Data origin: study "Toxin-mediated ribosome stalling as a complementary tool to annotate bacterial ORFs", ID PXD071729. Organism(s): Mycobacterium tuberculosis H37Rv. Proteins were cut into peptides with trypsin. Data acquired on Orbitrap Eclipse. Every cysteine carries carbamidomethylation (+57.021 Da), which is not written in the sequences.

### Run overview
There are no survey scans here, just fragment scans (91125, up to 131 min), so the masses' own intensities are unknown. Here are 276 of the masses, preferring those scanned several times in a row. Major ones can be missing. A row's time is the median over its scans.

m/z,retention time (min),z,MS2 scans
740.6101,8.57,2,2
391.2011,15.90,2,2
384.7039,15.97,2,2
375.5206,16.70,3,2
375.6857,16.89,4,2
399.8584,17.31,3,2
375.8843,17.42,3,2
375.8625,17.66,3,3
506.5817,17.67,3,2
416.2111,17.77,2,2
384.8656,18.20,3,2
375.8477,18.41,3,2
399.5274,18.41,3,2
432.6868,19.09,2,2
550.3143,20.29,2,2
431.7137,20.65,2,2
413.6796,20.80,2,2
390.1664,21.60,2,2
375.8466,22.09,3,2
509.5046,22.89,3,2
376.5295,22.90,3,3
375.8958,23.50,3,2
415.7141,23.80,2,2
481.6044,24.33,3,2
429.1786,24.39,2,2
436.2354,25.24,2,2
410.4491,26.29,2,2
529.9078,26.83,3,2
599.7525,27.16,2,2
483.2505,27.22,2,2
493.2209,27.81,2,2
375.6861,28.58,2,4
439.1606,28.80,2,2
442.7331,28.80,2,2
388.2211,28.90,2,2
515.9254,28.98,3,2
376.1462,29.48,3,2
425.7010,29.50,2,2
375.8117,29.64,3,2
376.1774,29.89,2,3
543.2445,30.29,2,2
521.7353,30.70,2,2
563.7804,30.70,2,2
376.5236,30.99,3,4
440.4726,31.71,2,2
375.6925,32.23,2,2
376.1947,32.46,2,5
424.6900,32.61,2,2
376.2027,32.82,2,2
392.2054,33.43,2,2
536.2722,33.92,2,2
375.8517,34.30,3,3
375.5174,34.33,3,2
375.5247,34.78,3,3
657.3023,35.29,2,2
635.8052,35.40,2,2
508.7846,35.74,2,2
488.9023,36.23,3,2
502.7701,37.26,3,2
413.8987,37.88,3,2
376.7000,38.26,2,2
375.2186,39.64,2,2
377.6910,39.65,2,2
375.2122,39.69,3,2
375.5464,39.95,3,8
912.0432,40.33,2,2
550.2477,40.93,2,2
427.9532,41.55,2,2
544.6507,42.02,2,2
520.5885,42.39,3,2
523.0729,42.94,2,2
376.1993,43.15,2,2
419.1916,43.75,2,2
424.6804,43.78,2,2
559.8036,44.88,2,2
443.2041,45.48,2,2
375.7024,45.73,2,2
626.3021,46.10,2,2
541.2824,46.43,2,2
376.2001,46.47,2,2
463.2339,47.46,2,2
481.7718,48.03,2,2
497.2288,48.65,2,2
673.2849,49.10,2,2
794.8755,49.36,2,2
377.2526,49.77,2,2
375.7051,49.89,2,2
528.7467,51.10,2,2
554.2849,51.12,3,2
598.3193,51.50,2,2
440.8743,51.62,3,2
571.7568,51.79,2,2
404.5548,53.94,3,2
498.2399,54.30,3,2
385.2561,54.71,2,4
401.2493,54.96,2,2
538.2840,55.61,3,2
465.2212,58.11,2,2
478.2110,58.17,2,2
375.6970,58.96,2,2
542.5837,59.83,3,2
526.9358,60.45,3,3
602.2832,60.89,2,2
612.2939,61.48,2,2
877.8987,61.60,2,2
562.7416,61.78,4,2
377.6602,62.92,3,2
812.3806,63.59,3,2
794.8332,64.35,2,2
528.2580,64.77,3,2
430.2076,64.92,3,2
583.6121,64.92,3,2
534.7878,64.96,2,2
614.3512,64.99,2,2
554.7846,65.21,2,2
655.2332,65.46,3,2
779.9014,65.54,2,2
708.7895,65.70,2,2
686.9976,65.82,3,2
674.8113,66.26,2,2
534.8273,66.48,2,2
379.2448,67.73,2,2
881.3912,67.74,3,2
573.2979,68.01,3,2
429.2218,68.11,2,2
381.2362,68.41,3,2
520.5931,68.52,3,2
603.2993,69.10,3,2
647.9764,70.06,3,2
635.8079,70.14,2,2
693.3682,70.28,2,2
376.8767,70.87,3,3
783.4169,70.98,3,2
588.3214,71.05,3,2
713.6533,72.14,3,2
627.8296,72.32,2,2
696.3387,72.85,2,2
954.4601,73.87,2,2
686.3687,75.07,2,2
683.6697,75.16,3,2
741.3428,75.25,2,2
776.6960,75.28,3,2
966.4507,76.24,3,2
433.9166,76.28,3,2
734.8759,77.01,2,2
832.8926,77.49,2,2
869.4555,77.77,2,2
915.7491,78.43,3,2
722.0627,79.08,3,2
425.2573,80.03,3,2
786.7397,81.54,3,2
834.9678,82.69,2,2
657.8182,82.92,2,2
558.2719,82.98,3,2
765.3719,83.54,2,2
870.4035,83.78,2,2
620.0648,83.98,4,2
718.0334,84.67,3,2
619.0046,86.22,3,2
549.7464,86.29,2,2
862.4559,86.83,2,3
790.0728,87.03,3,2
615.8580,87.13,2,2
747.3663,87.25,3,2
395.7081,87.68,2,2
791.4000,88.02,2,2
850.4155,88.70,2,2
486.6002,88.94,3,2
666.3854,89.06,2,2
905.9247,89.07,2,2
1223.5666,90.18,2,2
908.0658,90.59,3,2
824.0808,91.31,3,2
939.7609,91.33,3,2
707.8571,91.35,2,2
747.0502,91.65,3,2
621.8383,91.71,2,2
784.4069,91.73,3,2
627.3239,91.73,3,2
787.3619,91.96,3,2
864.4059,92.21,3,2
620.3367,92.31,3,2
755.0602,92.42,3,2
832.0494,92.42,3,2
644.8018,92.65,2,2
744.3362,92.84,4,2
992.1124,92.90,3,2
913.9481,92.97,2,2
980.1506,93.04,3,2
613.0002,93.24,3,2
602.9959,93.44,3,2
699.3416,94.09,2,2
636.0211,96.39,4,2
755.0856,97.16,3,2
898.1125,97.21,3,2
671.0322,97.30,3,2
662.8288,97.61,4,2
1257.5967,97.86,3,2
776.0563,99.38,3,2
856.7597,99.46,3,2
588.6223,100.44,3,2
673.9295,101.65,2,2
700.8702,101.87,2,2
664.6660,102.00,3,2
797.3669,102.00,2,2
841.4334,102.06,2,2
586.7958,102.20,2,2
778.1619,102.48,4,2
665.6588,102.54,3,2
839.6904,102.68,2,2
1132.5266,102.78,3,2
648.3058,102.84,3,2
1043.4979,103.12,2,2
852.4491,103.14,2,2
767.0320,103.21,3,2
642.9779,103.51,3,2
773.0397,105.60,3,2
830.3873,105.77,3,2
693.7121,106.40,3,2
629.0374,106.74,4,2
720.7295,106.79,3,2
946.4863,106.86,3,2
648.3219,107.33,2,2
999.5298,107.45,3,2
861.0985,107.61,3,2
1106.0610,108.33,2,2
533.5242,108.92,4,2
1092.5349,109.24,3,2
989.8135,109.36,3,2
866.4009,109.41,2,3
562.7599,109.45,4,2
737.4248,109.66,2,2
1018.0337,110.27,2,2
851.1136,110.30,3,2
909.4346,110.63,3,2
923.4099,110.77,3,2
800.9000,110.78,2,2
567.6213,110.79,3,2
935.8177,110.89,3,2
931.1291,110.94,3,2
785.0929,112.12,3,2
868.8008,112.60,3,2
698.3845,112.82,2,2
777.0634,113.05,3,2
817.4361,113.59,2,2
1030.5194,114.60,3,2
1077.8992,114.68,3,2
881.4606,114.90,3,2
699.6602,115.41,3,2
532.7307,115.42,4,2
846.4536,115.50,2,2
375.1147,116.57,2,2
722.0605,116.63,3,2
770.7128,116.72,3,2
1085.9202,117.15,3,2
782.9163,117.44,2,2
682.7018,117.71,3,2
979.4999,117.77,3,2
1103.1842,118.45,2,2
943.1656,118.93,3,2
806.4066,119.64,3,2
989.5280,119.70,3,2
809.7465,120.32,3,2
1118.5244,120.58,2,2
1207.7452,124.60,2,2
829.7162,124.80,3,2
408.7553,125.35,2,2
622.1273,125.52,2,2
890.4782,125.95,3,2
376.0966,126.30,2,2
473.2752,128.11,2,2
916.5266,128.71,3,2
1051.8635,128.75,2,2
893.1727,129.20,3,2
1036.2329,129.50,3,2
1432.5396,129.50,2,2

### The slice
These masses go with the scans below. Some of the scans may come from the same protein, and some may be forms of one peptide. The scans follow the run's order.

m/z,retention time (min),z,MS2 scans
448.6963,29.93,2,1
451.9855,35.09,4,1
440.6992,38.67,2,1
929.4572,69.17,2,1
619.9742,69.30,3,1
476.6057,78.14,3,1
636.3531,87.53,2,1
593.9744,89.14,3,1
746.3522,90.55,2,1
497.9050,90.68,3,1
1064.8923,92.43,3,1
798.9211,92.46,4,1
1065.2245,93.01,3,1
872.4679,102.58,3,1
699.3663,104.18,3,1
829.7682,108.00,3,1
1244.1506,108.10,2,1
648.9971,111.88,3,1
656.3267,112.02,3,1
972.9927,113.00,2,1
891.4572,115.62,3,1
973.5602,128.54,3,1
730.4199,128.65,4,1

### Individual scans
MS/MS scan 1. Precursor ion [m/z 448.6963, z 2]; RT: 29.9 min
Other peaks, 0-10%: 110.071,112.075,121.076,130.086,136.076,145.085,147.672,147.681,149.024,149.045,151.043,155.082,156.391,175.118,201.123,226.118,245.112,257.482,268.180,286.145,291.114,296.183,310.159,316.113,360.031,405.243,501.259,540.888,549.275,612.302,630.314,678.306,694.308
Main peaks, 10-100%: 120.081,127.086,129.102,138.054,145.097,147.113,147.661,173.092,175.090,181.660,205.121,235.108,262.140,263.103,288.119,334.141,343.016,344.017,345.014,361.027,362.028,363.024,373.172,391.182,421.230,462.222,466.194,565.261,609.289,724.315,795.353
Plausible peptides: {"AMEVGM(+15.99)DK": "90%"}
Fragment annotation:
y(1)	147.113
y(2)	262.140
y(4)	466.194
y(5)	565.261
y(6)	694.308
y(1)-H2O	129.102
y(1)-NH3	130.086
y(2)-NH3	245.112
y(6)-CH4SO	630.314
a(2)	175.090

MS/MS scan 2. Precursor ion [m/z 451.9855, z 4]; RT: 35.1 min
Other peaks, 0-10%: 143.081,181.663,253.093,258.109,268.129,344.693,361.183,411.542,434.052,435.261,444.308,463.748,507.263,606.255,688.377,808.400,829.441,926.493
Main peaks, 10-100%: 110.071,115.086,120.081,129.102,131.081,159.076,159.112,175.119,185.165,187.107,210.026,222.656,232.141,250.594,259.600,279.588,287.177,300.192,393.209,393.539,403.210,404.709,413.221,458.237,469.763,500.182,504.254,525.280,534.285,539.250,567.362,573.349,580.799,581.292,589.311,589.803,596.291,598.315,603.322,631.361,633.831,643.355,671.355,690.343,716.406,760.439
Plausible peptides: {"TSGGRHPVSPWGKPEGR": "90%"}
Fragment annotation:
y(1)	175.119
y(2)	232.141
y(3)	361.183
y(4)	458.237
y(6)	643.355
y(7)	829.441
y(8)	926.493
y(8)²⁺	463.748
y(9)²⁺	507.263
b(6)	596.291
Imm-H	110.071

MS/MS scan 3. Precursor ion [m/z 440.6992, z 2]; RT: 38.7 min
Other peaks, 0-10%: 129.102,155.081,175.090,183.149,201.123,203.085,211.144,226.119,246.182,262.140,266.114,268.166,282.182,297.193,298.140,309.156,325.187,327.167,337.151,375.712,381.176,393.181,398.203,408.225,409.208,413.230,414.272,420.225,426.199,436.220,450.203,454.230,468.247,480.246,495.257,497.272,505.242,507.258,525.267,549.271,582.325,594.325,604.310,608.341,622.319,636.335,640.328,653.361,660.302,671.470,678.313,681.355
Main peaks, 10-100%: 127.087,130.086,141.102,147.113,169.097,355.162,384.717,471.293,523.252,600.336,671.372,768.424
Compared with scan 1, the neutral mass is about 15.99 Da lighter. The peaks in common include that scan's y(1) and y(2). Shifted by that mass: that scan's y(4) to 450.203, y(5) to 549.271, y(6) to 678.313.
Plausible peptides: {"AMEVGMDK": "90%"}
Fragment annotation:
y(1)	147.113
y(2)	262.140
y(3)	393.181
y(4)	450.203
y(5)	549.271
y(6)	678.313
b(2)	203.085
y(1)-H2O	129.102
y(1)-NH3	130.086
y(6)-H2O	660.302
a(2)	175.090
Probably co-isolated: LPAEGPAVK (2+), giving b(2) 211.144, y(2) 246.182, b(3) 282.182, y(4) 414.272, b(5) 468.247, y(5) 471.293, y(6) 600.336, b(7) 636.335, y(7) 671.372, y(8) 768.424

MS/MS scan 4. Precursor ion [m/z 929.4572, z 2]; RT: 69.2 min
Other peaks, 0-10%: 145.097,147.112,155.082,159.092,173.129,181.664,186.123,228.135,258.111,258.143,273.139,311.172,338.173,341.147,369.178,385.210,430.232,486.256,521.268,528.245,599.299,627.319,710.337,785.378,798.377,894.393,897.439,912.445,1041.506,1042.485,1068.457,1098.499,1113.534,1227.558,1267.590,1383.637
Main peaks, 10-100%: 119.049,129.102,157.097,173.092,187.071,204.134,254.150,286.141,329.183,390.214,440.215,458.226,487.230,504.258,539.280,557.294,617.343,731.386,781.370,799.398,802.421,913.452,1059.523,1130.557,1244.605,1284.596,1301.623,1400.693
Plausible peptides: {"ATVGEVGNAEQANINWGK": "99%"}
Fragment annotation:
y(1)	147.112
y(2)	204.134
y(3)	390.214
y(4)	504.258
y(5)	617.343
y(6)	731.386
y(7)	802.421
y(9)	1059.523
y(10)	1130.557
y(11)	1244.605
y(12)	1301.623
y(13)	1400.693
b(2)	173.092
b(4)	329.183
b(5)	458.226
b(6)	557.294
b(9)	799.398
y(1)-H2O	129.102
y(2)-H2O	186.123
y(4)-NH3	487.230
y(8)-NH3	913.452
y(9)-H2O	1041.506
y(9)-NH3	1042.485
y(10)-NH3	1113.534
y(12)-NH3	1284.596
y(15)-NH3²⁺	785.378
b(2)-H2O	155.082
b(3)-H2O	254.150
b(4)-H2O	311.172
b(5)-H2O	440.215
b(6)-H2O	539.280
a(2)	145.097
a(5)	430.232
int(VG)	157.097
int(GE)	187.071
int(NI)	228.135
int(EQ)	258.111
int(TVG)	258.143
int(VGE)	286.141
int(VGEV)	385.210
Imm-W	159.092

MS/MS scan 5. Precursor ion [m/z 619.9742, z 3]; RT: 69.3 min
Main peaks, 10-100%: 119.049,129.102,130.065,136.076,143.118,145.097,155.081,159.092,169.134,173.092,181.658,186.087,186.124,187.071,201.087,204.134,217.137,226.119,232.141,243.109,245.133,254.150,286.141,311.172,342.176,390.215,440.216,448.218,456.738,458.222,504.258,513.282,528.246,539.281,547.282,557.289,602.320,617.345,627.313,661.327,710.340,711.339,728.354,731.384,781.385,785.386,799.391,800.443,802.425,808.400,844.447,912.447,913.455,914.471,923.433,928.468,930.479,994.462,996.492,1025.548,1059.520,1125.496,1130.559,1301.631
The same neutral mass as scan 4, at another charge and at about the same time. The peaks in common include that scan's y(3), y(4), y(5), y(6), y(7), y(9), y(10) and y(12).
Plausible peptides: {"ATVGEVGNAEQANINWGK": "99%"}
Fragment annotation:
y(2)	204.134
y(3)	390.215
y(4)	504.258
y(5)	617.345
y(6)	731.384
y(7)	802.425
y(8)	930.479
y(9)	1059.520
y(10)	1130.559
y(12)	1301.631
b(2)	173.092
b(5)	458.222
b(6)	557.289
b(8)	728.354
b(9)	799.391
y(1)-H2O	129.102
y(2)-H2O	186.124
y(7)-NH3	785.386
y(8)-NH3	913.455
b(2)-H2O	155.081
b(3)-H2O	254.150
b(4)-H2O	311.172
b(5)-H2O	440.216
b(6)-H2O	539.281
b(8)-H2O	710.340
b(8)-NH3	711.339
b(9)-H2O	781.385
a(2)	145.097
int(NA)	186.087
int(GE)	187.071
int(AE)	201.087
int(GNA)	243.109
int(VGE)	286.141
int(NIN)	342.176
Imm-W	159.092
Probably co-isolated: IMADFNVTDGR (2+), giving y(2) 232.141, b(2) 245.133, y(4) 448.218, y(5) 547.282, y(6) 661.327, y(7) 808.400, y(9) 994.462, y(10) 1125.496

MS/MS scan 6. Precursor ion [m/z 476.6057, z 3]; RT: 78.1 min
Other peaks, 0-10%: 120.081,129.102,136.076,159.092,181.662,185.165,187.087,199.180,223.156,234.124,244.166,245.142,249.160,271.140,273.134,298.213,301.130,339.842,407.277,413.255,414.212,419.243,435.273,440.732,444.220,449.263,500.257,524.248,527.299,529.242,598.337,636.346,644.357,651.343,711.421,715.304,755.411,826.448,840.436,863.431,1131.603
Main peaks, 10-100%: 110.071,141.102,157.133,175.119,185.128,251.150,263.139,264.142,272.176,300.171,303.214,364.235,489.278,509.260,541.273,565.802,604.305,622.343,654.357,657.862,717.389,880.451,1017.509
Plausible peptides: {"IALLHYLDGEKR": "99%"}
Fragment annotation:
y(1)	175.119
y(2)	303.214
y(4)	489.278
y(4)²⁺	245.142
y(5)	604.305
y(6)	717.389
y(7)	880.451
y(7)²⁺	440.732
y(8)	1017.509
y(8)²⁺	509.260
y(9)²⁺	565.802
y(10)²⁺	622.343
y(11)²⁺	657.862
b(2)	185.128
b(3)	298.213
b(6)	711.421
y(7)-NH3	863.431
y(8)-H2O²⁺	500.257
a(2)	157.133
int(LH-CO)	223.156
int(LH)	251.150
int(HY-CO)	273.134
int(HY)	301.130
int(LLH)	364.235
int(LHY)	414.212
int(ALLH)	435.273
int(LLHY)	527.299
int(HYLD)	529.242
Imm-H	110.071
Imm-Y	136.076
Probably co-isolated: LWLPGPDR (2+), giving b(2) 300.171, b(3) 413.255, y(4) 444.220, y(5) 541.273, y(6) 654.357, y(7) 840.436

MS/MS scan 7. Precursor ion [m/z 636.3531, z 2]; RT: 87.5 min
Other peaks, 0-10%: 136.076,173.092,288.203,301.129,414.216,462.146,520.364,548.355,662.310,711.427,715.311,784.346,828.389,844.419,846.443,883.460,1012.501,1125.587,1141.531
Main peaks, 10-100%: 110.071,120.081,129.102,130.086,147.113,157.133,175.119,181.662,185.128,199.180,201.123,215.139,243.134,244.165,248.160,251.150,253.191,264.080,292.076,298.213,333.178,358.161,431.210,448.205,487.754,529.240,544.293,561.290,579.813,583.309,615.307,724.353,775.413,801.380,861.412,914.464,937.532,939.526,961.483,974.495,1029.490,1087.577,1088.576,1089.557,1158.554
Compared with scan 6, this peptide measures about 156.10 Da lighter. Recurring here: scan 6's b(2), b(3) and b(6). Shifted by that mass: that scan's y(2) to 147.113 (y(1) here), y(4) to 333.178 (y(3) here), y(5) to 448.205 (y(4) here), y(6) to 561.290 (y(5) here), y(7) to 724.353 (y(6) here).
Plausible peptides: {"IALLHYLDGEK": "99%"}
Fragment annotation:
y(1)	147.113
y(3)	333.178
y(4)	448.205
y(5)	561.290
y(6)	724.353
y(7)	861.412
y(7)²⁺	431.210
y(8)	974.495
y(8)²⁺	487.754
y(9)	1087.577
y(9)²⁺	544.293
y(10)²⁺	579.813
b(2)	185.128
b(3)	298.213
b(5)	548.355
b(6)	711.427
b(8)	939.526
b(10)	1125.587
y(1)-H2O	129.102
y(1)-NH3	130.086
a(2)	157.133
a(5)	520.364
int(LH)	251.150
int(HY)	301.129
int(LHY)	414.216
int(HYLD)	529.240
Imm-H	110.071
Imm-Y	136.076
y(9) 13C	1088.576

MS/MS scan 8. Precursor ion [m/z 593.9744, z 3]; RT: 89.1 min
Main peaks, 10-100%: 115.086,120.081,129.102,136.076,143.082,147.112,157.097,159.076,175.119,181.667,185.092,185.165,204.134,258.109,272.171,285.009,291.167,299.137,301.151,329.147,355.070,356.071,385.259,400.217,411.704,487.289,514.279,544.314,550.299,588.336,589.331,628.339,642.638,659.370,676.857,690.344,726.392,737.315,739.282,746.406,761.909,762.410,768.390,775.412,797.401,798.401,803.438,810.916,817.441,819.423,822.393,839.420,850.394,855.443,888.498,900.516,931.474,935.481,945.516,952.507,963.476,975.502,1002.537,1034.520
Plausible peptides: {"AADAVSEALLASATPVSGK with a sodium ion in place of a proton (+21.982 Da); the site is not settled": "90%"}
Fragment annotation:
y(1)	147.112
y(2)	204.134
y(3)	291.167
y(5)	487.289
y(6)	588.336
y(7)	659.370
y(8)	746.406
y(9)	817.441
y(14)²⁺	676.857
y(15)²⁺	726.392
y(16)²⁺	761.909
y(17)²⁺	819.423
b(2)	143.082
b(3)	258.109
b(4)	329.147
b(8)	737.315
b(9)	850.394
b(10)	963.476
b(11)	1034.520
y(1)-H2O	129.102
y(9)-H2O²⁺	400.217
y(17)-NH3²⁺	810.916
a(2)	115.086
a(4)	301.151
a(9)	822.393
a(10)	935.481
int(AS)	159.076
y(16)²⁺ 13C	762.410

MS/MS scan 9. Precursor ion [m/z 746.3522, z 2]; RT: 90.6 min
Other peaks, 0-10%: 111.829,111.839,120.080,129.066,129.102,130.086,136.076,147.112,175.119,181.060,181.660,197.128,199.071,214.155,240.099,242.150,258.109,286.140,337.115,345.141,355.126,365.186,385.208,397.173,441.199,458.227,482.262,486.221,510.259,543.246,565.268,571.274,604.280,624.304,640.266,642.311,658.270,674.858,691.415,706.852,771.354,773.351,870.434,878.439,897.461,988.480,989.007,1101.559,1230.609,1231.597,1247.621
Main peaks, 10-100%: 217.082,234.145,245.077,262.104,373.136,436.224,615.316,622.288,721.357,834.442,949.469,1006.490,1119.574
Plausible peptides: {"DEQIGDLVGEAMSK": "99%"}
Fragment annotation:
y(1)	147.112
y(2)	234.145
y(3)	365.186
y(4)	436.224
y(5)	565.268
y(6)	622.288
y(7)	721.357
y(8)	834.442
y(9)	949.469
y(10)	1006.490
y(11)	1119.574
b(2)	245.077
b(3)	373.136
b(4)	486.221
b(5)	543.246
b(6)	658.270
b(7)	771.354
y(1)-H2O	129.102
y(1)-NH3	130.086
y(6)-H2O	604.280
y(10)-H2O	988.480
y(11)-H2O	1101.559
y(12)-NH3	1230.609
y(12)-H2O²⁺	615.316
b(3)-H2O	355.126
a(2)	217.082
a(3)	345.141
a(4)	458.227
int(QI-CO)	214.155
int(EQ-H2O)	240.099
int(QI)	242.150
int(EQ)	258.109
int(IGD)	286.140
int(GDLV)	385.208

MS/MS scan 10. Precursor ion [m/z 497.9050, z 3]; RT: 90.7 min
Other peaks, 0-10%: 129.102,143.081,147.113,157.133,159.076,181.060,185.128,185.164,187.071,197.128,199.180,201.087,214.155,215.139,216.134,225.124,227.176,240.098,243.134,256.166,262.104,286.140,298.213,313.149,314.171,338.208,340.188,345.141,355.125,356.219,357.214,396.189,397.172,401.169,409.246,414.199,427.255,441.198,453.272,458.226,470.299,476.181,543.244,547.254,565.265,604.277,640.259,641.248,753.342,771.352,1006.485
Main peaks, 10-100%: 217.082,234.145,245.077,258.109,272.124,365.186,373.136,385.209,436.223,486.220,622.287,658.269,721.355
Same neutral mass as scan 9, in a different charge state and at about the same time. The peaks in common include that scan's y(1), y(2), y(3), y(4), y(5), y(6), y(7) and y(10).
Plausible peptides: {"DEQIGDLVGEAMSK": "99%"}
Fragment annotation:
y(1)	147.113
y(2)	234.145
y(3)	365.186
y(4)	436.223
y(5)	565.265
y(6)	622.287
y(7)	721.355
y(10)	1006.485
b(2)	245.077
b(3)	373.136
b(4)	486.220
b(5)	543.244
b(6)	658.269
b(7)	771.352
y(1)-H2O	129.102
y(2)-H2O	216.134
y(5)-H2O	547.254
y(6)-H2O	604.277
b(3)-H2O	355.125
b(6)-H2O	640.259
b(6)-NH3	641.248
b(7)-H2O	753.342
a(2)	217.082
a(3)	345.141
a(4)	458.226
int(GE-CO)	159.076
int(GE)	187.071
int(EA)	201.087
int(EQ-H2O)	240.098
int(EQ)	258.109
int(IGD)	286.140
int(GDLV)	385.209
int(QIGD)	414.199

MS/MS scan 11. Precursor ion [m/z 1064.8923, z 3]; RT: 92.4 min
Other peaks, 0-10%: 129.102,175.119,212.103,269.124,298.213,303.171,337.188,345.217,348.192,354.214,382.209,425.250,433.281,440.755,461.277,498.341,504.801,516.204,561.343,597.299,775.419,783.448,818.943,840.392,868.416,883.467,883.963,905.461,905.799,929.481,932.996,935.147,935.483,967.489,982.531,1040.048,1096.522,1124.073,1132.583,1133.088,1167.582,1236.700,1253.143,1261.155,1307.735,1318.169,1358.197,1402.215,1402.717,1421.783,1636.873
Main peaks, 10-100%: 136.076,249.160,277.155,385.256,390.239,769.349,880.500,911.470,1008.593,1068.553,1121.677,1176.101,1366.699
Plausible peptides: {"YIIAPNGLSQGDVVESGANADIKPGNNLPLR": "99%"}
Fragment annotation:
y(1)	175.119
y(3)	385.256
y(4)	498.341
y(7)	783.448
y(8)	880.500
y(8)²⁺	440.755
y(9)	1008.593
y(9)²⁺	504.801
y(10)	1121.677
y(10)²⁺	561.343
y(11)	1236.700
y(12)	1307.735
y(13)	1421.783
y(15)²⁺	775.419
y(16)	1636.873
y(16)²⁺	818.943
y(17)²⁺	883.467
y(18)²⁺	932.996
y(19)²⁺	982.531
y(20)²⁺	1040.048
y(21)²⁺	1068.553
y(22)²⁺	1132.583
y(23)²⁺	1176.101
y(25)²⁺	1261.155
y(26)²⁺	1318.169
y(27)²⁺	1366.699
y(28)²⁺	1402.215
y(28)³⁺	935.147
b(2)	277.155
b(3)	390.239
b(4)	461.277
y(22)-NH3²⁺	1124.073
y(23)-NH3²⁺	1167.582
y(27)-NH3²⁺	1358.197
a(2)	249.160
a(4)	433.281
int(PN)	212.103
int(PNG)	269.124
int(IIA)	298.213
int(PNGL)	382.209
int(PNGLSQ)	597.299
Imm-Y	136.076
y(17)²⁺ 13C	883.963
y(28)³⁺ 13C	935.483
y(22)²⁺ 13C	1133.088
y(28)²⁺ 13C	1402.717

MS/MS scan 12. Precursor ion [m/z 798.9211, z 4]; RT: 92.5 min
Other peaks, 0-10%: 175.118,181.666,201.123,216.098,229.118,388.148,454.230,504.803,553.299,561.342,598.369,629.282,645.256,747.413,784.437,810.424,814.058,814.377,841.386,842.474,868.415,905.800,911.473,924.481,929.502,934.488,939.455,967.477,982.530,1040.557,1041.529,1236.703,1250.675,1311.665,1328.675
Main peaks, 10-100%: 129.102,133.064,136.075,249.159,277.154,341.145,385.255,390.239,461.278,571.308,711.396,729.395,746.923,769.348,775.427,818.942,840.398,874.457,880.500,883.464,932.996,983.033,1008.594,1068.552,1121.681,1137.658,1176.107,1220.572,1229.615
Same neutral mass as scan 11, in a different charge state and at about the same time. Shared peaks include that scan's y(11), y(15)²⁺, y(16)²⁺, y(17)²⁺, y(18)²⁺, y(19)²⁺, y(21)²⁺ and y(23)²⁺.
Plausible peptides: {"YIIAPNGLSQGDVVESGANADIKPGNNLPLR": "99%"}
Fragment annotation:
y(1)	175.118
y(3)	385.255
y(8)	880.500
y(9)	1008.594
y(9)²⁺	504.803
y(10)	1121.681
y(10)²⁺	561.342
y(11)	1236.703
y(13)²⁺	711.396
y(14)²⁺	746.923
y(15)²⁺	775.427
y(16)²⁺	818.942
y(17)²⁺	883.464
y(18)²⁺	932.996
y(19)²⁺	982.530
y(21)²⁺	1068.552
y(23)²⁺	1176.107
y(27)³⁺	911.473
b(2)	277.154
b(3)	390.239
b(4)	461.278
b(7)	729.395
b(8)	842.474
b(9)	929.502
b(12)	1229.615
b(13)	1328.675
y(16)-NH3²⁺	810.424
y(17)-H2O²⁺	874.457
y(18)-NH3²⁺	924.481
b(13)-NH3	1311.665
a(2)	249.159
int(LS)	201.123
int(SQ)	216.098
int(VE)	229.118
int(SQGD)	388.148
Imm-Y	136.075
y(19)²⁺ 13C	983.033

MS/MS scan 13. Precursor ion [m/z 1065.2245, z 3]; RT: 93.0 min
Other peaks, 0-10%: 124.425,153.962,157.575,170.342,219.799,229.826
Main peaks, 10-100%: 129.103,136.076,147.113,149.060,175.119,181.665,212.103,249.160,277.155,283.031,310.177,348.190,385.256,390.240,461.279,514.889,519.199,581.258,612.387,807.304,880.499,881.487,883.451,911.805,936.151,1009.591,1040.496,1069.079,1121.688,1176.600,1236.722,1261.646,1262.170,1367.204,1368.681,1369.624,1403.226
Plausible peptides: {"YIIAPNGLSQGDVVESGAN(+0.98)ADIKPGNNLPLR": "25%", "YIIAPNGLSQ(+0.98)GDVVESGANADIKPGNNLPLR": "25%", "YIIAPNGLSQGDVVESGANADIKPGN(+0.98)NLPLR": "25%"}
Fragment annotation (top candidate):
y(1)	175.119
y(3)	385.256
y(5)	612.387
y(8)	880.499
y(10)	1121.688
y(11)	1236.722
y(23)²⁺	1176.600
y(25)²⁺	1261.646
y(27)²⁺	1367.204
b(2)	277.155
b(3)	390.240
b(4)	461.279
a(2)	249.160
int(PN)	212.103
Imm-Y	136.076

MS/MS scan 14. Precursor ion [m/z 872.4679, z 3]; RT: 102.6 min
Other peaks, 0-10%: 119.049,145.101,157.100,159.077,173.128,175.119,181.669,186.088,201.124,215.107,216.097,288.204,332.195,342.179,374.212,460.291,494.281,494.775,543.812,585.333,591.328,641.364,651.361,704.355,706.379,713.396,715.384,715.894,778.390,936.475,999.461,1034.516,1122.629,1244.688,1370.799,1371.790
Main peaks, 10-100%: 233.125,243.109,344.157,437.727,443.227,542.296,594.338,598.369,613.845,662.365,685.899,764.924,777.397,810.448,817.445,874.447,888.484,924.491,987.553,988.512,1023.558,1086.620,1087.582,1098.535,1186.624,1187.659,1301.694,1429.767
Plausible peptides: {"KAFLEDLAVVTGGQVVNPDAGM(+15.99)VLR": "99%"}
Fragment annotation:
y(1)	175.119
y(2)	288.204
y(5)	591.328
y(6)	662.365
y(7)	777.397
y(8)	874.447
y(8)²⁺	437.727
y(11)	1186.624
b(4)	460.291
b(6)	704.355
b(7)	817.445
b(8)	888.484
b(9)	987.553
b(9)²⁺	494.281
b(10)	1086.620
b(10)²⁺	543.812
b(11)	1187.659
b(11)²⁺	594.338
b(12)	1244.688
b(13)²⁺	651.361
b(14)	1429.767
b(14)²⁺	715.384
b(15)²⁺	764.924
y(6)-CH4SO	598.369
y(7)-CH4SO	713.396
y(8)-CH4SO	810.448
y(9)-CH4SO	924.491
y(10)-CH4SO	1023.558
y(11)-CH4SO	1122.629
b(11)-H2O²⁺	585.333
b(12)-H2O²⁺	613.845
b(14)-H2O²⁺	706.379
int(TG)	159.077
int(VT-CO)	173.128
int(GQ)	186.088
int(VT)	201.124
int(TGG)	216.097
int(GGQ)	243.109
int(AFL)	332.195
int(GGQV)	342.179
int(TGGQ)	344.157

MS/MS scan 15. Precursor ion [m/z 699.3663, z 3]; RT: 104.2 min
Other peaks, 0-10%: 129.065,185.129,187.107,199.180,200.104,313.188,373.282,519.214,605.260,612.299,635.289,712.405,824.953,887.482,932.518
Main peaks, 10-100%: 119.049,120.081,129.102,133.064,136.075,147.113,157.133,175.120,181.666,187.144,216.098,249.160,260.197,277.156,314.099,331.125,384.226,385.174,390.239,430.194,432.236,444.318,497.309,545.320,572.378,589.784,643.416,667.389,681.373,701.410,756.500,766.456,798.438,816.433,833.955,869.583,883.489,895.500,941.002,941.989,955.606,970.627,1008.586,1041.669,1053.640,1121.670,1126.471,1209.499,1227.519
Plausible peptides: {"TNDVAGDGTTTATILAQALIK with a sodium ion in place of a proton (+21.982 Da); the site is not settled": "90%"}
Fragment annotation:
y(1)	147.113
y(2)	260.197
y(3)	373.282
y(3)²⁺	187.144
y(4)	444.318
y(5)	572.378
y(6)	643.416
y(7)	756.500
y(8)	869.583
y(9)	970.627
y(10)	1041.669
y(16)²⁺	798.438
y(17)²⁺	833.955
y(18)²⁺	883.489
y(19)²⁺	941.002
b(2)	216.098
b(3)	331.125
b(4)	430.194
b(12)	1126.471
b(13)	1227.519
y(1)-H2O	129.102
y(17)-H2O²⁺	824.953
b(3)-NH3	314.099
b(13)-H2O	1209.499
int(AG)	129.065
int(LA-CO)	157.133
int(LA)	185.129
int(AQ)	200.104
int(LAQ)	313.188
int(LAQA)	384.226

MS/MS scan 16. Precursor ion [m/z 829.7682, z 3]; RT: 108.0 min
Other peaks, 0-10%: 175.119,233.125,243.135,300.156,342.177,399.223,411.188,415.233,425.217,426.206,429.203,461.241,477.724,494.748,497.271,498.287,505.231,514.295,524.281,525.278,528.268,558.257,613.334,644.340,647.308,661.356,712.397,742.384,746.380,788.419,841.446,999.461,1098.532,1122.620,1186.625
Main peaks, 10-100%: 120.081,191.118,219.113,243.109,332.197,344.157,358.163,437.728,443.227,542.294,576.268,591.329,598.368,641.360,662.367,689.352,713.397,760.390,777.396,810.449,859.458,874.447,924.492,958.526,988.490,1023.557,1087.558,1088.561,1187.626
Against scan 14, the neutral mass is about 128.10 Da lighter. Shared peaks include scan 14's y(1), y(5), y(6), y(7), y(8), y(8)²⁺ and y(11). Moved by the same mass: scan 14's b(4) to 332.197 (b(3) here), b(6) to 576.268 (b(5) here), b(7) to 689.352 (b(6) here), b(8) to 760.390 (b(7) here), b(9) to 859.458 (b(8) here).
Plausible peptides: {"AFLEDLAVVTGGQVVNPDAGM(+15.99)VLR": "99%"}
Fragment annotation:
y(1)	175.119
y(5)	591.329
y(6)	662.367
y(7)	777.396
y(8)	874.447
y(8)²⁺	437.728
y(9)	988.490
y(9)²⁺	494.748
y(10)	1087.558
y(11)	1186.625
b(2)	219.113
b(3)	332.197
b(4)	461.241
b(5)	576.268
b(6)	689.352
b(7)	760.390
b(8)	859.458
b(9)	958.526
y(6)-CH4SO	598.368
y(7)-CH4SO	713.397
y(8)-CH4SO	810.449
y(9)-CH4SO	924.492
y(10)-CH4SO	1023.557
b(4)-H2O	443.227
b(5)-H2O	558.257
b(7)-H2O	742.384
b(8)-H2O	841.446
a(2)	191.118
a(6)	661.356
int(GGQ)	243.109
int(LE)	243.135
int(DLA)	300.156
int(GGQV)	342.177
int(TGGQ)	344.157
int(LED)	358.163
int(DLAV)	399.223
int(FLED)	505.231
Imm-F	120.081
y(10) 13C	1088.561
y(11) 13C	1187.626

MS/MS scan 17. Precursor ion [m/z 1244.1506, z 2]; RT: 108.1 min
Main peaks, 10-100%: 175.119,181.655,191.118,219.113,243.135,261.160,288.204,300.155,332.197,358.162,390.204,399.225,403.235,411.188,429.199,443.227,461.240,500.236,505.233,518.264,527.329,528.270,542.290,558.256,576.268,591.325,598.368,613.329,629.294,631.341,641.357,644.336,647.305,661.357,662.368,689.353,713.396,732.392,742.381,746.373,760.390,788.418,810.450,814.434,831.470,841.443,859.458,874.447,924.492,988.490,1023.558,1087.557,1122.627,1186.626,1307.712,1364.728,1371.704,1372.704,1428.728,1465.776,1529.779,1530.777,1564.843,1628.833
Same neutral mass as scan 16, in a different charge state and at about the same time. Shared peaks include scan 16's b(8), y(1), y(5), y(6), y(8), y(9), y(10) and y(11).
Plausible peptides: {"AFLEDLAVVTGGQVVNPDAGM(+15.99)VLR": "99%"}
Fragment annotation:
y(1)	175.119
y(2)	288.204
y(5)	591.325
y(6)	662.368
y(8)	874.447
y(9)	988.490
y(10)	1087.557
y(11)	1186.626
y(13)	1371.704
y(14)	1428.728
y(15)	1529.779
y(16)	1628.833
b(2)	219.113
b(3)	332.197
b(4)	461.240
b(5)	576.268
b(6)	689.353
b(7)	760.390
b(8)	859.458
y(5)-CH4SO	527.329
y(6)-CH4SO	598.368
y(7)-CH4SO	713.396
y(8)-CH4SO	810.450
y(9)-CH4SO	924.492
y(10)-CH4SO	1023.558
y(11)-CH4SO	1122.627
y(13)-CH4SO	1307.712
y(14)-CH4SO	1364.728
y(15)-CH4SO	1465.776
y(16)-CH4SO	1564.843
b(4)-H2O	443.227
b(5)-H2O	558.256
b(7)-H2O	742.381
b(8)-H2O	841.443
a(2)	191.118
a(6)	661.357
a(7)	732.392
int(LE)	243.135
int(FL)	261.160
int(DLA)	300.155
int(LED)	358.162
int(FLE)	390.204
int(DLAV)	399.225
int(EDLA)	429.199
int(FLED)	505.233
y(13) 13C	1372.704
y(15) 13C	1530.777

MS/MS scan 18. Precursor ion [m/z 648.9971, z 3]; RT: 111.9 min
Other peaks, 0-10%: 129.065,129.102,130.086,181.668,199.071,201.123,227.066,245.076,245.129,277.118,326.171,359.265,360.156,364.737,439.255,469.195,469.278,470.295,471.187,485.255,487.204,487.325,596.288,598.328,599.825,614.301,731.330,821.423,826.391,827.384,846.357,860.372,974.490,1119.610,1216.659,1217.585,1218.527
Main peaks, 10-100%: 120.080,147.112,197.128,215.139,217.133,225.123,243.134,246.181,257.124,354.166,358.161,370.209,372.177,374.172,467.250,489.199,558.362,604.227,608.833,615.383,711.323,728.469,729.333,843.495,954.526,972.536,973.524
Plausible peptides: {"EIELEDPFEDLGAQLVK": "99%"}
Fragment annotation:
y(1)	147.112
y(2)	246.181
y(3)	359.265
y(4)	487.325
y(5)	558.362
y(6)	615.383
y(7)	728.469
y(7)²⁺	364.737
y(8)	843.495
y(9)	972.536
y(10)	1119.610
y(11)	1216.659
y(11)²⁺	608.833
b(2)	243.134
b(3)	372.177
b(4)	485.255
b(5)	614.301
b(6)	729.333
b(7)	826.391
y(1)-H2O	129.102
y(1)-NH3	130.086
y(4)-NH3	470.295
y(9)-H2O	954.526
y(11)-H2O²⁺	599.825
b(2)-H2O	225.123
b(3)-H2O	354.166
b(4)-H2O	467.250
b(5)-H2O	596.288
b(6)-H2O	711.323
a(2)	215.139
int(GA)	129.065
int(PF-CO)	217.133
int(ED-H2O)	227.066
int(ED)	245.076
int(PF)	245.129
int(GAQ)	257.124
int(FE)	277.118
int(LED)	358.161
int(DPF)	360.156
int(LGAQ)	370.209
int(PFE)	374.172
int(ELED)	487.204
int(EDPF)	489.199
Imm-F	120.080

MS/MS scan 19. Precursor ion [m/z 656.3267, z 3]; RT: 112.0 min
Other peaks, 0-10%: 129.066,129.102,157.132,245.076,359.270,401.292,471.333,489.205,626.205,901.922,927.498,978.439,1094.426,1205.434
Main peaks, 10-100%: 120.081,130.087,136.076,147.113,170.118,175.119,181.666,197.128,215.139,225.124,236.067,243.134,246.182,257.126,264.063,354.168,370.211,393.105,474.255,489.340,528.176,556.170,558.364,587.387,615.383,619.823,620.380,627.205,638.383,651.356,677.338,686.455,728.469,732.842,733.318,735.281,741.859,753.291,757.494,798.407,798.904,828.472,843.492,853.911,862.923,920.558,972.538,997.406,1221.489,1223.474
Compared with scan 18, this peptide measures about 21.99 Da heavier. The peaks in common include that scan's b(2), y(1), y(2), y(3), y(5), y(6), y(7) and y(8). Shifted by that mass, divided by the ion's charge: scan 18's y(11)²⁺ to 619.823.
Plausible peptides: {"EIELEDPFEDLGAQLVK, carrying a sodium ion in place of a proton (+21.982 Da) at an undetermined site": "90%"}
Fragment annotation:
y(1)	147.113
y(2)	246.182
y(3)	359.270
y(5)	558.364
y(6)	615.383
y(7)	728.469
y(8)	843.492
y(11)²⁺	619.823
y(12)²⁺	677.338
y(13)²⁺	741.859
y(14)²⁺	798.407
y(15)²⁺	862.923
b(2)	243.134
y(1)-H2O	129.102
y(1)-NH3	130.087
y(15)-H2O²⁺	853.911
b(2)-H2O	225.124
b(3)-H2O	354.168
b(10)-H2O	1221.489
a(2)	215.139
int(GA)	129.066
int(ED)	245.076
int(GAQ)	257.126
int(LGAQ)	370.211
Imm-F	120.081
y(14)²⁺ 13C	798.904

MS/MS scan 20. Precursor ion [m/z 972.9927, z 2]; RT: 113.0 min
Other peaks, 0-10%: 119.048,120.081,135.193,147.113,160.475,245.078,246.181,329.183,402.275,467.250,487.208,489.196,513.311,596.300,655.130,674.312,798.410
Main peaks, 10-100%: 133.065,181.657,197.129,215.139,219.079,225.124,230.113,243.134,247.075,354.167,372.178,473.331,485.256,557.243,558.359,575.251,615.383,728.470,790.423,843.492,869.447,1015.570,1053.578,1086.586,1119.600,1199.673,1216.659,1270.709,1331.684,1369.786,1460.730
Same neutral mass as scan 18, at another charge. The peaks in common include scan 18's y(1), y(2), y(5), y(6), y(7), y(8), y(10) and y(11).
Plausible peptides: {"EIELEDPFEDLGAQLVK": "99%"}
Fragment annotation:
y(1)	147.113
y(2)	246.181
y(5)	558.359
y(6)	615.383
y(7)	728.470
y(8)	843.492
y(10)	1119.600
y(11)	1216.659
y(12)	1331.684
y(13)	1460.730
b(2)	243.134
b(3)	372.178
b(4)	485.256
b(2)-H2O	225.124
b(3)-H2O	354.167
b(4)-H2O	467.250
b(5)-H2O	596.300
a(2)	215.139
int(ED)	245.078
int(EDPF)	489.196
Imm-F	120.081
Probably co-isolated: DMVTGAVALAEFTHVIAAK (2+), giving b(2) 247.075, b(6) 575.251, y(11) 1199.673, y(12) 1270.709, y(13) 1369.786

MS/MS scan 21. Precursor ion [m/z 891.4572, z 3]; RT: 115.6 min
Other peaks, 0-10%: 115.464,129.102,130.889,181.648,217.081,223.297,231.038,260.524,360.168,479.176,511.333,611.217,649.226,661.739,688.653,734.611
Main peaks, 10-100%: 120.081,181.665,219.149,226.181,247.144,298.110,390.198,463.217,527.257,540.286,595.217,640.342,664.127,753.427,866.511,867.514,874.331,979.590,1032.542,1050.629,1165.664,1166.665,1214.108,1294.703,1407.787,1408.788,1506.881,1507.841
Plausible peptides: {"FVTDFDNQQAVLEDALILLHQDK": "99%"}
Fragment annotation:
y(3)	390.198
y(4)	527.257
y(5)	640.342
y(6)	753.427
y(7)	866.511
y(8)	979.590
y(9)	1050.629
y(10)	1165.664
y(11)	1294.703
y(12)	1407.787
b(2)	247.144
b(4)	463.217
y(1)-H2O	129.102
a(2)	219.149
int(TD)	217.081
int(TDFD)	479.176
Imm-F	120.081
y(7) 13C	867.514
y(12) 13C	1408.788

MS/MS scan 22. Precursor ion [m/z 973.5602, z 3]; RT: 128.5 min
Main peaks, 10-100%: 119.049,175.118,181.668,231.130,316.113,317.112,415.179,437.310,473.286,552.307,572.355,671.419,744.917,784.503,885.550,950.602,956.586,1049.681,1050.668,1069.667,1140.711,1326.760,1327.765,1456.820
Plausible peptides: {"VAGTGKPLLIVAEDVEGEALATLVVNAIR": "90%"}
Fragment annotation:
y(1)	175.118
y(4)	473.286
y(5)	572.355
y(6)	671.419
y(7)	784.503
y(8)	885.550
y(9)	956.586
y(10)	1069.667
y(11)	1140.711
y(13)	1326.760
b(10)	950.602
b(11)	1049.681
int(AED)	316.113
int(VAED)	415.179
int(PLLI)	437.310
y(13) 13C	1327.765

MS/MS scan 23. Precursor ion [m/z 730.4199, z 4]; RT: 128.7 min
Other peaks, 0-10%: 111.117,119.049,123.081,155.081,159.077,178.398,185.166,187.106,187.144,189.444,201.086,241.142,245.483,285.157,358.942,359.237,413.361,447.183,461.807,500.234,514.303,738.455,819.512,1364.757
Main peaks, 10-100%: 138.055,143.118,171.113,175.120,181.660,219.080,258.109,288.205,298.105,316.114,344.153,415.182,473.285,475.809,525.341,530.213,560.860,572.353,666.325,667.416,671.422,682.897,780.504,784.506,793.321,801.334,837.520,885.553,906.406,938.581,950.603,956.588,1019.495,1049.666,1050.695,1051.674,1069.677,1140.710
Same neutral mass as scan 22, in a different charge state and at about the same time. Shared peaks include scan 22's y(4), y(5), y(6), y(7), y(8), y(9), y(10) and y(11).
Plausible peptides: {"VAGTGKPLLIVAEDVEGEALATLVVNAIR": "99%"}
Fragment annotation:
y(1)	175.120
y(2)	288.205
y(3)	359.237
y(4)	473.285
y(5)	572.353
y(6)	671.422
y(7)	784.506
y(8)	885.553
y(9)	956.588
y(10)	1069.677
y(11)	1140.710
b(2)	171.113
b(6)	514.303
b(9)	837.520
b(10)	950.603
b(10)²⁺	475.809
b(11)	1049.666
b(11)²⁺	525.341
b(12)²⁺	560.860
b(14)²⁺	682.897
y(9)-H2O	938.581
y(10)-H2O	1051.674
b(9)-H2O	819.512
a(2)	143.118
int(GT)	159.077
int(AE)	201.086
int(GEA)	258.109
int(VNA)	285.157
int(AED-H2O)	298.105
int(AED)	316.114
int(VAED)	415.182

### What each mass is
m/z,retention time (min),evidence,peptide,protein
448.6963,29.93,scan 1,AMEVGM(+15.99)DK,groEL1
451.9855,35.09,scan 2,TSGGRHPVSPWGKPEGR,rplB
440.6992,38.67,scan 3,AMEVGMDK,groEL1
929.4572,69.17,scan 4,ATVGEVGNAEQANINWGK,rplB
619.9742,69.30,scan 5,ATVGEVGNAEQANINWGK,rplB
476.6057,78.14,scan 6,IALLHYLDGEKR,rplB
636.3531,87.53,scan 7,IALLHYLDGEK,rplB
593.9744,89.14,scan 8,"AADAVSEALLASATPVSGK, carrying a sodium ion in place of a proton (+21.982 Da) at an undetermined site",groEL1
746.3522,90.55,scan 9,DEQIGDLVGEAMSK,groEL1
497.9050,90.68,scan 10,DEQIGDLVGEAMSK,groEL1
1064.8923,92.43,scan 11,YIIAPNGLSQGDVVESGANADIKPGNNLPLR,rplB
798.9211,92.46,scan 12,YIIAPNGLSQGDVVESGANADIKPGNNLPLR,rplB
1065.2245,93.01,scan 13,YIIAPNGLSQGDVVESGAN(+0.98)ADIKPGNNLPLR (only a guess),"rplB, if the peptide is right"
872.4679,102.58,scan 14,KAFLEDLAVVTGGQVVNPDAGM(+15.99)VLR,groEL1
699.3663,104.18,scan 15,TNDVAGDGTTTATILAQALIK with a sodium ion in place of a proton (+21.982 Da) (unlocalised),groEL1
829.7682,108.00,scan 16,AFLEDLAVVTGGQVVNPDAGM(+15.99)VLR,groEL1
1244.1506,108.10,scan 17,AFLEDLAVVTGGQVVNPDAGM(+15.99)VLR,groEL1
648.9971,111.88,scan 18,EIELEDPFEDLGAQLVK,groEL1
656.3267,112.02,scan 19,"EIELEDPFEDLGAQLVK plus a sodium ion in place of a proton (+21.982 Da), site not determined",groEL1
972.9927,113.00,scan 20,EIELEDPFEDLGAQLVK,groEL1
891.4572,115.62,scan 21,FVTDFDNQQAVLEDALILLHQDK,groEL1
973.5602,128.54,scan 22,VAGTGKPLLIVAEDVEGEALATLVVNAIR,groEL1
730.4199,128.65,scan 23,VAGTGKPLLIVAEDVEGEALATLVVNAIR,groEL1

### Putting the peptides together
- Scans 1, 3, 8, 9, 10, 14, 15, 16, 17, 18, 19, 20, 21, 22 and 23: 9 peptides of Chaperonin GroEL 1 (groEL1, P9WPE9). These scans cover residues 14-21, 58-74, 80-100, 122-140, 153-166, 202-224, 238-266 and 284-308 of its 539 residues.
- Scans 2, 4, 5, 6, 7, 11 and 12: 5 peptides of Large ribosomal subunit protein uL2 (rplB, P9WHA5). These scans cover residues 92-134, 191-208 and 240-256 of its 280 residues. Scan 13 may belong here too.